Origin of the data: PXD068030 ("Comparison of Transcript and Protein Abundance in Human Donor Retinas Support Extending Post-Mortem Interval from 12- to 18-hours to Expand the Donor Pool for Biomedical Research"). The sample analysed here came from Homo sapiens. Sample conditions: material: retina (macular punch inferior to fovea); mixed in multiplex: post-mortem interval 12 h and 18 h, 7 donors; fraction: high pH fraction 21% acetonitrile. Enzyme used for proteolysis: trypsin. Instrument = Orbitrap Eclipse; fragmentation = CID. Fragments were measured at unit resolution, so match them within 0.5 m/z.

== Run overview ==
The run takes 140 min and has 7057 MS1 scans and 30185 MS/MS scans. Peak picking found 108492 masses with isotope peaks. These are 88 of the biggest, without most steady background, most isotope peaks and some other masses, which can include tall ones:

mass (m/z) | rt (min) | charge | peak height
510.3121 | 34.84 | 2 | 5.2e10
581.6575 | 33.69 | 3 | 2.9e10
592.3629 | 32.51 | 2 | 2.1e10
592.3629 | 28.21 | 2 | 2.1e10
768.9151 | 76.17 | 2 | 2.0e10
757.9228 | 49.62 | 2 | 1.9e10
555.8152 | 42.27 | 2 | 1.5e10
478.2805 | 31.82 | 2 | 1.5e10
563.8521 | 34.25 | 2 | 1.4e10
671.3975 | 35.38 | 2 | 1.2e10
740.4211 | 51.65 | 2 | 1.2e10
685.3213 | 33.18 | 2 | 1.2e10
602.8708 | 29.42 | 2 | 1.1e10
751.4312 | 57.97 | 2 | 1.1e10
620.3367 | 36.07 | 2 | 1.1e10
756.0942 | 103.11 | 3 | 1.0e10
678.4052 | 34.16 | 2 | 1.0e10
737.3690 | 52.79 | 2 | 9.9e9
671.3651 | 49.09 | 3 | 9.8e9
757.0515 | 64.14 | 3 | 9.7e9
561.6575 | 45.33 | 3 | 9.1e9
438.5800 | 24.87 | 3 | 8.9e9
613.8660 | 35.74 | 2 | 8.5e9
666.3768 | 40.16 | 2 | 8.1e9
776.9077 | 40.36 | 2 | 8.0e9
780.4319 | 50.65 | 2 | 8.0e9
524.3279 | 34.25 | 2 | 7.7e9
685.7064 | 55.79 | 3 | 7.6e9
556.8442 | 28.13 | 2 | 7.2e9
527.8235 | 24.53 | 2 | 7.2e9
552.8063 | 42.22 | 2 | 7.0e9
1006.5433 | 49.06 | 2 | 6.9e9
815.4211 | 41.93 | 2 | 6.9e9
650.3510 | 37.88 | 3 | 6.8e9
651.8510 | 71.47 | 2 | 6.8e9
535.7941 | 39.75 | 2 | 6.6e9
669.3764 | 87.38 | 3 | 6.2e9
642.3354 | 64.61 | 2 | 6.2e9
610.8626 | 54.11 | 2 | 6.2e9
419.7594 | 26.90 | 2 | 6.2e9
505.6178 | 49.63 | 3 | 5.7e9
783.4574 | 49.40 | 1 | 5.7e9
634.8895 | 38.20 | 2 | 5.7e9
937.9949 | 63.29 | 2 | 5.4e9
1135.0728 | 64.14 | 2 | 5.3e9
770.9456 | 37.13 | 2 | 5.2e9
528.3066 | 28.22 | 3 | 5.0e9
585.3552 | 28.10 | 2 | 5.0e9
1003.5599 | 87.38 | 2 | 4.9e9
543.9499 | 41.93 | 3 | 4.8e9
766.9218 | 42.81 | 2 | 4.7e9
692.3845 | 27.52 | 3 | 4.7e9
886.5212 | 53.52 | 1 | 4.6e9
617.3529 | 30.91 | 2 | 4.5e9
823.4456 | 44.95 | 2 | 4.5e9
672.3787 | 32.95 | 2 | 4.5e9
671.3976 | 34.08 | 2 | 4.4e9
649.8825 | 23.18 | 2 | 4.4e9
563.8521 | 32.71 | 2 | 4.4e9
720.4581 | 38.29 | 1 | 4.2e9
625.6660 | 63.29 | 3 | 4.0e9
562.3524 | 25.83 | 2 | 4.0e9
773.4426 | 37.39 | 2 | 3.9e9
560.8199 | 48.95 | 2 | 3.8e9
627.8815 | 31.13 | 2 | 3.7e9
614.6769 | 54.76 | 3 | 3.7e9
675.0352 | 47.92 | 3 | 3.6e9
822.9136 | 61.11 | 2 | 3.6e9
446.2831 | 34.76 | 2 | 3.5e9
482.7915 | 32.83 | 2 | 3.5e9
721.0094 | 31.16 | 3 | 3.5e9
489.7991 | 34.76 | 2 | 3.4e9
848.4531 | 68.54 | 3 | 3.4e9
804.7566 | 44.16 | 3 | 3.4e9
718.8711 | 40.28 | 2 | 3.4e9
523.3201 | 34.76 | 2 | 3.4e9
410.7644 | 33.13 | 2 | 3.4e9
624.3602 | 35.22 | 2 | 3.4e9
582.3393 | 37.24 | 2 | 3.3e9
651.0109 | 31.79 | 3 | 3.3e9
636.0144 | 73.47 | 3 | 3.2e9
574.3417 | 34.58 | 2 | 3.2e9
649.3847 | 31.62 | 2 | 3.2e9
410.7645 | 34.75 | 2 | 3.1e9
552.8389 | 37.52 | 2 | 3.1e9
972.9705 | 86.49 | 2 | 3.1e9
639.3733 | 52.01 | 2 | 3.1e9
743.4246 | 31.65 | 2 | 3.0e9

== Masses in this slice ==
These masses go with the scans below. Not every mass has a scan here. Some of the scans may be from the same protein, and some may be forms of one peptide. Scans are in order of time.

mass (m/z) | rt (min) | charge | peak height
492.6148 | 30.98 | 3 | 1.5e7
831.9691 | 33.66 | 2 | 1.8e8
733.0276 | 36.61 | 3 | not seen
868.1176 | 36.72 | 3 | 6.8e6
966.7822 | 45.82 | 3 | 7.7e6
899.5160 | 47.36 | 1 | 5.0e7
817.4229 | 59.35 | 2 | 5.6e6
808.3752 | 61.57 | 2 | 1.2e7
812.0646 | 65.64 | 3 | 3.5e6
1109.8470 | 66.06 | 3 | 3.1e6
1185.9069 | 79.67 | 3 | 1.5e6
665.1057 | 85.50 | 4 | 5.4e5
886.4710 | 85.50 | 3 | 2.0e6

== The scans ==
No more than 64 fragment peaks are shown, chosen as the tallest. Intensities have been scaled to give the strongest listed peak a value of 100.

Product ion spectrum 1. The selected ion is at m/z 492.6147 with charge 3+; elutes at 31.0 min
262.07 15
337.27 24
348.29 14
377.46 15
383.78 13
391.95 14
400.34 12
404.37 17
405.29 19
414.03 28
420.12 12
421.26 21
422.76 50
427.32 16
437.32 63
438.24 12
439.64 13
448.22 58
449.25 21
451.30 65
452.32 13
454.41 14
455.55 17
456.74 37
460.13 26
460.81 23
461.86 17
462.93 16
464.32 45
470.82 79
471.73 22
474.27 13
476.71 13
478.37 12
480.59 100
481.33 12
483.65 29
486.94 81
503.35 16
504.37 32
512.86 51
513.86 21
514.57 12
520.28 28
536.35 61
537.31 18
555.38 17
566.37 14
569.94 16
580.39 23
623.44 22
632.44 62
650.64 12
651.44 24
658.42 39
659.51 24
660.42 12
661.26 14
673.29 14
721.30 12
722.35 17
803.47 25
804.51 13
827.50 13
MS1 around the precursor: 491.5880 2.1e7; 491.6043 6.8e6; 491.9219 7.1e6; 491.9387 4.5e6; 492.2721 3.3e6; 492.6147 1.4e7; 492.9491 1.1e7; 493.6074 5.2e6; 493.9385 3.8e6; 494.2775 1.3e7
Matched peaks: y5(2+) (337.27), b1 (404.37), y7(2+) (422.76), y3 (437.32), y3+i (438.24), b6(2+) (470.82), prec-H2O(3+) (486.94), b2 (503.35), b7(2+) (520.28), y4 (536.35), y4+i (537.31), b8(2+) (569.94), b3 (632.44), b9(2+) (651.44), y5 (673.29), b5 (803.47), b5+i (804.51)
Peptide call: (+304.21)-VVEGNHVVYR (prob. 99%)
Protein: Cytohesin-3 (CYTH3, O43739)

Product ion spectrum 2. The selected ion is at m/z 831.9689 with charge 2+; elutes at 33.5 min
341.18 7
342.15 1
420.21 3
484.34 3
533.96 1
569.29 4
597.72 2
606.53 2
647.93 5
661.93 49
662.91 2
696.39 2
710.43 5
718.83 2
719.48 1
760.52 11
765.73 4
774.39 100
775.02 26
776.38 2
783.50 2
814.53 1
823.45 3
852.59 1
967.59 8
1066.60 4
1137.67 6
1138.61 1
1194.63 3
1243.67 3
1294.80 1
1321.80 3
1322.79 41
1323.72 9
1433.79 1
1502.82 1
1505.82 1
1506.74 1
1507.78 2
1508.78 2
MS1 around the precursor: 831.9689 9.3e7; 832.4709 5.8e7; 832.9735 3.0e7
Matched peaks: y3 (341.18), b1 (420.21), b5(2+) (569.29), b7(2+) (661.93), y7 (696.39), b8(2+) (710.43), b9(2+) (774.39), b3 (967.59), b4 (1066.60), b5 (1137.67), b5+i (1138.61), b6 (1194.63), y9 (1243.67), b7 (1322.79), b7+i (1323.72)
Peptide call: (+304.21)-DK(+304.21)DVAGQPQP (prob. 99%)
Protein: Large neutral amino acids transporter small subunit 2 (SLC7A8, Q9UHI5)

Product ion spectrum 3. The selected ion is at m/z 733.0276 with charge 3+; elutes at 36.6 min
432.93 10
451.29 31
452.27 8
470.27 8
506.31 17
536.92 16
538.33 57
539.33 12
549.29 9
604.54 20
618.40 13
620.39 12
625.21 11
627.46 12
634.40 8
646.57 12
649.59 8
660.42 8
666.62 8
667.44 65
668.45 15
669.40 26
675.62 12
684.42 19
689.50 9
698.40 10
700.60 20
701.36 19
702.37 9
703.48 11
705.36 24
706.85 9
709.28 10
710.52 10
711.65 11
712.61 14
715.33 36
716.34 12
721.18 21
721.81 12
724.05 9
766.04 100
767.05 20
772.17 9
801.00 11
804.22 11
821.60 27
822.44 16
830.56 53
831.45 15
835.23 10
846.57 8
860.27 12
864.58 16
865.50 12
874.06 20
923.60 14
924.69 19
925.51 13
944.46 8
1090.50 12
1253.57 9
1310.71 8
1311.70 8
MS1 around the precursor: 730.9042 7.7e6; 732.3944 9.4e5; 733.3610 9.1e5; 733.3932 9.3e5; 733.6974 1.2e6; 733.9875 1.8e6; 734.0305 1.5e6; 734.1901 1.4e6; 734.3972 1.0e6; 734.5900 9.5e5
Matched peaks: y1 (451.29), y1+i (452.27), b2 (506.31), b10-H2O(2+) (536.92), y2 (538.33), y2+i (539.33), b11(2+) (627.46), b4 (660.42), y3 (667.44), y3+i (668.45), y10(2+) (712.61), b13(2+) (766.04), y4 or b14(2+) (830.56), y14(2+) (846.57), b15(2+) (874.06), y5 (944.46), b10 (1090.50), b11 (1253.57)
Peptide call: (+304.21)-NSPGGGGGSDYNYESK(+304.21) (prob. 99%)
Protein: Interleukin enhancer-binding factor 3 (ILF3, Q12906)

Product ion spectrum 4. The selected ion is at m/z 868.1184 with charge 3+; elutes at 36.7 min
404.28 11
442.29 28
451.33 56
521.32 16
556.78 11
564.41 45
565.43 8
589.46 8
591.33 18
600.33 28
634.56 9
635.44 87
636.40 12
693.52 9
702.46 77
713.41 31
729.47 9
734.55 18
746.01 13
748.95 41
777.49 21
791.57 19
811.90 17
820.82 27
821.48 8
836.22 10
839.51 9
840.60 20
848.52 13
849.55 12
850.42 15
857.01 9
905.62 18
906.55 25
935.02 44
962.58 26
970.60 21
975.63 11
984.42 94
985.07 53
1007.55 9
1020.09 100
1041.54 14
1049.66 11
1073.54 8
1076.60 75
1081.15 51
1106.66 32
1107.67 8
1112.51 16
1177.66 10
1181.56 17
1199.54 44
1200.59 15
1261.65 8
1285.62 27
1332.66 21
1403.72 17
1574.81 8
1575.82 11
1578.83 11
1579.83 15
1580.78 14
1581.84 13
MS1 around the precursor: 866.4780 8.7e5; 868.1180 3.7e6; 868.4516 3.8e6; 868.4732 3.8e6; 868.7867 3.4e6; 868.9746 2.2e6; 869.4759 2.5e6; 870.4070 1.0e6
Matched peaks: b1 (442.29), y1 (451.33), b2-H2O or b8(2+) (521.32), b9(2+) (556.78), y2 (564.41), y2+i (565.43), y11(2+) (589.46), b10(2+) (600.33), y3 (635.44), y3+i (636.40), y13-H2O(2+) (693.52), y13(2+) (702.46), b12(2+) (713.41), y4 (734.55), y14(2+) (746.01), b13(2+) (748.95), b14(2+) (777.49), y5 (791.57), b15-H2O(2+) (811.90), b15(2+) (820.82), b16-H2O(2+) (840.60), y6 (848.52), y7 (905.62), b18(2+) (906.55), b19(2+) (935.02), y8 (962.58), y19(2+) or b20-H2O(2+) (975.63), b20(2+) (984.42), b21(2+) (1020.09), b8 (1041.54), y9 (1049.66), b22(2+) (1076.60), y22(2+) (1081.15), y10 (1106.66), y10+i (1107.67), b9 (1112.51), y11 (1177.66), b10-H2O (1181.56), b10 (1199.54), b10+i (1200.59), y13 (1403.72)
Peptide call: (+304.21)-HPGGGESDASPEAGSGGGGVALK(+304.21) (prob. 99%)
Protein: Large neutral amino acids transporter small subunit 2 (SLC7A8, Q9UHI5)

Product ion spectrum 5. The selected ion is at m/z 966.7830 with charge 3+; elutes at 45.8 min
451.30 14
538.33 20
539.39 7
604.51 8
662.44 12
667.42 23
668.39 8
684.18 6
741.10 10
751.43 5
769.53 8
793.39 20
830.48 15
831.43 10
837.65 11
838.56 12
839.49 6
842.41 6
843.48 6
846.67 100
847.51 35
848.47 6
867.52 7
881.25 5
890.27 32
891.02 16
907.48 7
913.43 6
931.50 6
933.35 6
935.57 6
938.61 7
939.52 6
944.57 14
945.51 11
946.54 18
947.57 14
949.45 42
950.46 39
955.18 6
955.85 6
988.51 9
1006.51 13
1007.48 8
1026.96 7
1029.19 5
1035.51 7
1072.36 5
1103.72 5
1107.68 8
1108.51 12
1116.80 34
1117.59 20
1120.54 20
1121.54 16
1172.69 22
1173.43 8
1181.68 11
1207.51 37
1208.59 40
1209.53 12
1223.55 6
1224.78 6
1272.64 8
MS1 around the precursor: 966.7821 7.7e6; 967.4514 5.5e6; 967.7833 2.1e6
Against scan 3, this peptide measures about 701.27 Da heavier. Shared peaks include that scan's y1, y2, y3, y5 and y14(2+). Moved by the same mass, divided by the ion's charge: that scan's b2 to 1207.51 (b8 here), b13(2+) to 1116.80 (b19(2+) here).
Matched peaks: y1 (451.30), y2 (538.33), y2+i (539.39), y3 (667.42), y3+i (668.39), y11(2+) (741.10), y12(2+) (769.53), y4 (830.48), y4+i (831.43), y14-H2O(2+) (837.65), b5 (843.48), y14(2+) (846.67), y15(2+) (890.27), y5 (944.57), b6-H2O (988.51), b6 (1006.51), b6+i (1007.48), y6 or b19-H2O(2+) (1107.68), b19(2+) (1116.80), b7 (1120.54), b7+i (1121.54), y20(2+) (1172.69), b8 (1207.51)
Peptide call: (+304.21)-SYSNSYNSPGGGGGSDYNYESK(+304.21) (prob. 99%)
Protein: Interleukin enhancer-binding factor 3 (ILF3, Q12906)

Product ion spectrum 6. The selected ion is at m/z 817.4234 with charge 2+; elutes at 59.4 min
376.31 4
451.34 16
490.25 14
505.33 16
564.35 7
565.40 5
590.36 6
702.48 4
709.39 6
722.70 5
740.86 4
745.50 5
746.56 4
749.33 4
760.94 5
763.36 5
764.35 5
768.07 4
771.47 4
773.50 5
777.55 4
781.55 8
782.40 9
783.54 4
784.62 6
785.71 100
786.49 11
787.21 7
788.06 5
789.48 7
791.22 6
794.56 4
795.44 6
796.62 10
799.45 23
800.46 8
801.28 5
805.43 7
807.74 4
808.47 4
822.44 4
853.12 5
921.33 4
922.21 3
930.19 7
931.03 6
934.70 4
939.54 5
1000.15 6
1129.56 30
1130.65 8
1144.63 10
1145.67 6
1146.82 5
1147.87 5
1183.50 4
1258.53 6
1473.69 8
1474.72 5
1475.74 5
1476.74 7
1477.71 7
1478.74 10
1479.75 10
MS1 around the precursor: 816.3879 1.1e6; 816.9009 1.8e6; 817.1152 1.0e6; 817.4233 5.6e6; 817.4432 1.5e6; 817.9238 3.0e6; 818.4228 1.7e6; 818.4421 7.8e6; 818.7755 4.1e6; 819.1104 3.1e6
Matched peaks: b1 (376.31), y4 (490.25), b2 (505.33), a5 (799.45), prec-H2O(2+) (808.47), y10 (1129.56), y10+i (1130.65), b8 (1144.63), b8+i (1145.67), y11 (1258.53)
Peptide call: (+304.21)-AEPPQAMN(+0.98)ALMR (prob. 35%)
Protein: Interleukin enhancer-binding factor 3 (ILF3, Q12906), if the peptide is right

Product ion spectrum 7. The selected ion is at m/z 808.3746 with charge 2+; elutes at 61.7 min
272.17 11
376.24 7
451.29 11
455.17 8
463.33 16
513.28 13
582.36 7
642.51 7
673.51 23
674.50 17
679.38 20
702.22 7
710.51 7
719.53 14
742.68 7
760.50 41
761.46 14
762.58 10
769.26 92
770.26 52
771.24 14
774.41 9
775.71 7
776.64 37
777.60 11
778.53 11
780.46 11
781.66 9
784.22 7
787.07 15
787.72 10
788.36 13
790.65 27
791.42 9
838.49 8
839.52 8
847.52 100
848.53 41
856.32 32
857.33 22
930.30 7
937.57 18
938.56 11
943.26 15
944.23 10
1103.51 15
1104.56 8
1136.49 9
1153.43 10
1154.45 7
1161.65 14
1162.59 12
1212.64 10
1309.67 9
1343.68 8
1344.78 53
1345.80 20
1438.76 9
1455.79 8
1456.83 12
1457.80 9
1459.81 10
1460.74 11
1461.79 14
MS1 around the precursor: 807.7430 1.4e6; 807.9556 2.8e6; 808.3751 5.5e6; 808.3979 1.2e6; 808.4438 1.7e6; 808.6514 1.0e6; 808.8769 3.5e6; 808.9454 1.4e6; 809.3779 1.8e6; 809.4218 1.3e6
Matched peaks: b1 (376.24), y3 (455.17), b2 (463.33), b4 (673.51), b5 (760.50), b5+i (761.46), y6 (769.26), y6+i (770.26), b6 (847.52), b6+i (848.53), y7 (856.32), y7+i (857.33), y8 (943.26), y8+i (944.23), y10 (1153.43), y10+i (1154.45), b9 (1161.65), b9+i (1162.59)
Peptide call: (+304.21)-ASPLSSPGC(+57.02)FEC(+57.02) (prob. 99%)
Protein: Isoform 3 of Neuronal membrane glycoprotein M6-b (GPM6B, Q13491-3) (or a close relative)

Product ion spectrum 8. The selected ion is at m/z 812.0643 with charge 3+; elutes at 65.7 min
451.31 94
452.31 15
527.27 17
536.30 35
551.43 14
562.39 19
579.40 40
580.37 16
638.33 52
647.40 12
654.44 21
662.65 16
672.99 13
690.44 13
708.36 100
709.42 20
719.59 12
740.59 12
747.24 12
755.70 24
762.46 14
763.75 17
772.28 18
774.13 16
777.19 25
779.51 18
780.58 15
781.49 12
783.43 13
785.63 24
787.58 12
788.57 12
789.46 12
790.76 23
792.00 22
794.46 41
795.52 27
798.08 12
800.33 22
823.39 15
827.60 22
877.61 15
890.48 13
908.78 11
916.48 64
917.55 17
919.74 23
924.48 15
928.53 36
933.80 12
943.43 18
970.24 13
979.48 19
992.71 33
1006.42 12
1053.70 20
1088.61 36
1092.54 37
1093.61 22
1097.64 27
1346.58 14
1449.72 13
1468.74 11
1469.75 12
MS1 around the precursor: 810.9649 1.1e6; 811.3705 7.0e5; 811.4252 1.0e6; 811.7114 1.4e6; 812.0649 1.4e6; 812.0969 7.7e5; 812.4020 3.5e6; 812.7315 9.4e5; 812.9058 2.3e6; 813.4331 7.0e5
Matched peaks: y1 (451.31), y1+i (452.31), y6(2+) (527.27), b2 (551.43), y2-NH3 (562.39), y2 (579.40), y2+i (580.37), b3 (638.33), y3-H2O (690.44), y3 (708.36), y3+i (709.42), y4 (823.39), y5 (924.48), b13(2+) (928.53), b6 (979.48), b14(2+) (992.71), b7 (1092.54), b7+i (1093.61)
Peptide call: (+304.21)-DMSPPFIC(+57.02)EETDEQK(+304.21) (prob. 99%)
Protein: EH domain-binding protein 1 (EHBP1, Q8NDI1)

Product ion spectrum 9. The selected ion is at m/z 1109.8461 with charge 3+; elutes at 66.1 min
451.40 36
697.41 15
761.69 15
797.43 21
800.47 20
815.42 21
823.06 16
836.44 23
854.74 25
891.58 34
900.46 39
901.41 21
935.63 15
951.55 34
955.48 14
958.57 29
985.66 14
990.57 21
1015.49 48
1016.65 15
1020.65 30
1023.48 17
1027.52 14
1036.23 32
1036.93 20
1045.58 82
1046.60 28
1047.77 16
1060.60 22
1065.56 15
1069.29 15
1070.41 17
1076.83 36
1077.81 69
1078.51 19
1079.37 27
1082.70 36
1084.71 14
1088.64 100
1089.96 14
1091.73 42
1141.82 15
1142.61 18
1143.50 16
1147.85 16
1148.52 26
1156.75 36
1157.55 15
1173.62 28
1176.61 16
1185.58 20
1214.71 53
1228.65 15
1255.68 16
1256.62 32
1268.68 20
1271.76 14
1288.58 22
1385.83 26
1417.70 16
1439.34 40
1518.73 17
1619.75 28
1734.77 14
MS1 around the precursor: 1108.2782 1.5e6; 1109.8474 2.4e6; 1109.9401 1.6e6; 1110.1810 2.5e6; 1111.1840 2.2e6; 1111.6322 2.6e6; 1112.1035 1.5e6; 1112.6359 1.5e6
Matched peaks: no ion series assigned
Peptide call: unknown

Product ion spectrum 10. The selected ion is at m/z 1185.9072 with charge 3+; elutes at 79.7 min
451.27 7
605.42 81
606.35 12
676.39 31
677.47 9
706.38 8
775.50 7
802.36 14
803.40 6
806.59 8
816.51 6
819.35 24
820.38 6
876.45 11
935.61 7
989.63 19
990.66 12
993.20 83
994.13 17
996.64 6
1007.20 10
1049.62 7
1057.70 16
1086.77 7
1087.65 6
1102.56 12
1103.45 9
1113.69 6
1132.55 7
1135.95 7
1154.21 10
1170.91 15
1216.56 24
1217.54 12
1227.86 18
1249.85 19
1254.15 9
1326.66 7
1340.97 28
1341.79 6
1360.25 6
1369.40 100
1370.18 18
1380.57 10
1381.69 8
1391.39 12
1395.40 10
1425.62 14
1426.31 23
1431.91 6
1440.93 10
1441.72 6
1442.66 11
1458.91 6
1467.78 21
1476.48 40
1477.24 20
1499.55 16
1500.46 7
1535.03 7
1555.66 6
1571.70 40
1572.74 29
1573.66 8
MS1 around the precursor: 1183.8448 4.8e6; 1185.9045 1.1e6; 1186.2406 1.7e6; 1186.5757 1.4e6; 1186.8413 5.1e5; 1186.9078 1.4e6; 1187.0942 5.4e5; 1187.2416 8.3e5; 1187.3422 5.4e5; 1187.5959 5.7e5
Matched peaks: y1 (451.27), y3 (605.42), y3+i (606.35), y4 (676.39), y4+i (677.47), b7 (706.38), y5 (775.50), b8-NH3 (802.36), b8-NH3+i (803.40), y12(2+) (806.59), b8 (819.35), b8+i (820.38), b9 (876.45), y6 (935.61), y15(2+) (993.20), y7 (1049.62), y16(2+) (1057.70), b11 (1102.56), b11+i (1103.45), y18(2+) (1170.91), b12 (1216.56), b12+i (1217.54), y19(2+) (1227.86), b23(2+) (1254.15), y9 (1326.66), y21(2+) (1340.97), y22-H2O(2+) (1360.25), y22(2+) (1369.40), b25(2+) (1391.39), b14-NH3 or y23(2+) (1425.62), b26(2+) (1440.93), b14 (1442.66), b27(2+) (1476.48), y24(2+) (1499.55), y25(2+) (1535.03), b15 (1571.70), b15+i (1572.74)
Peptide call: NSSAQAFLGPENPEEPYLDGINYNC(+57.02)VAPGK(+304.21) (prob. 99%)
Protein: Structural maintenance of chromosomes protein 1A (SMC1A, Q14683)

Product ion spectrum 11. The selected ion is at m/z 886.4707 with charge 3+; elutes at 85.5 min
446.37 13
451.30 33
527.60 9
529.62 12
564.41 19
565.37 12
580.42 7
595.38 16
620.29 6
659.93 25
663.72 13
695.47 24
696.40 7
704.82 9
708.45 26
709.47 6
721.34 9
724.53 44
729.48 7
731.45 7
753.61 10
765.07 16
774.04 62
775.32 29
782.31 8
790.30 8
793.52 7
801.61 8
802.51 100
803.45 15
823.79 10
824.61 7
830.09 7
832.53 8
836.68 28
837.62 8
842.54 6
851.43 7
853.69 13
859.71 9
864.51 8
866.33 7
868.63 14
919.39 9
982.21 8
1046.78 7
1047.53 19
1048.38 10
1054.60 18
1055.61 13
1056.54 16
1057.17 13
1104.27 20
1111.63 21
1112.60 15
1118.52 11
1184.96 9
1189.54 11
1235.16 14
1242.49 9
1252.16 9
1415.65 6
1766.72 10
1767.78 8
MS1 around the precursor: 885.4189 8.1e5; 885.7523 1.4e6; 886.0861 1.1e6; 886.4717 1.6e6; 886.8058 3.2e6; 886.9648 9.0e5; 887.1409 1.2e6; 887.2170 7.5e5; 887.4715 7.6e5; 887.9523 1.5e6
Matched peaks: y5(2+) (446.37), y1 (451.30), y2 (564.41), b9(2+) (595.38), b10(2+) (659.93), y3 (695.47), y3+i (696.40), a4 (721.34), b11(2+) (724.53), b4-H2O (731.45), b12-H2O(2+) (765.07), b12(2+) (774.04), b13-H2O(2+) (793.52), b13(2+) (802.51), b6 (919.39), b16(2+) (982.21), b7 (1047.53), b7+i (1048.38), y6 (1054.60), y6+i (1055.61), b18(2+) (1104.27), y7 (1111.63), y7+i (1112.60), b8 (1118.52), b9 (1189.54), b14 (1766.72), b14+i (1767.78)
Peptide call: (+304.21)-DVDDGLQAAEEVGYPVMIK(+304.21) (prob. 99%)
Protein: Acetyl-CoA carboxylase 1 (ACACA, Q13085)

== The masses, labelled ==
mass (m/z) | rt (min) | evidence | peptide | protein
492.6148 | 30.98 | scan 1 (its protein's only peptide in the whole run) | (+304.21)-VVEGNHVVYR | CYTH3 (rests on one peptide)
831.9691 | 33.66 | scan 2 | (+304.21)-DK(+304.21)DVAGQPQP | SLC7A8
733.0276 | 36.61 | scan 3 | (+304.21)-NSPGGGGGSDYNYESK(+304.21) | ILF3
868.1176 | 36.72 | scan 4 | (+304.21)-HPGGGESDASPEAGSGGGGVALK(+304.21) | SLC7A8
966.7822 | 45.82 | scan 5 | (+304.21)-SYSNSYNSPGGGGGSDYNYESK(+304.21) | ILF3
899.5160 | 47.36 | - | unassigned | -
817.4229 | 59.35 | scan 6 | (+304.21)-AEPPQAMN(+0.98)ALMR (only a guess) | ILF3, if the peptide is right
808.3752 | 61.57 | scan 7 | (+304.21)-ASPLSSPGC(+57.02)FEC(+57.02) | GPM6B (or a close relative)
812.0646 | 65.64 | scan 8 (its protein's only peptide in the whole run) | (+304.21)-DMSPPFIC(+57.02)EETDEQK(+304.21) | EHBP1 (rests on one peptide)
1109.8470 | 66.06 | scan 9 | unassigned | -
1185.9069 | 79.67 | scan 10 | NSSAQAFLGPENPEEPYLDGINYNC(+57.02)VAPGK(+304.21) | SMC1A
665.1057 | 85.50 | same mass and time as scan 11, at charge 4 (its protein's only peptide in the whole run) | (+304.21)-DVDDGLQAAEEVGYPVMIK(+304.21) | ACACA (rests on one peptide)
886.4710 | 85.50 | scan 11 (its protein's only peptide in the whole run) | (+304.21)-DVDDGLQAAEEVGYPVMIK(+304.21) | ACACA (rests on one peptide)

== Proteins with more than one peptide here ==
- Scans 2 and 4: 2 peptides of Large neutral amino acids transporter small subunit 2 (SLC7A8, Q9UHI5). These scans cover residues 15-37 and 526-535 of its 535 residues.
- Scans 3 and 5: 2 peptides of Interleukin enhancer-binding factor 3 (ILF3, Q12906). These scans cover residues 785-806 of its 894 residues. Scan 6 may belong here too.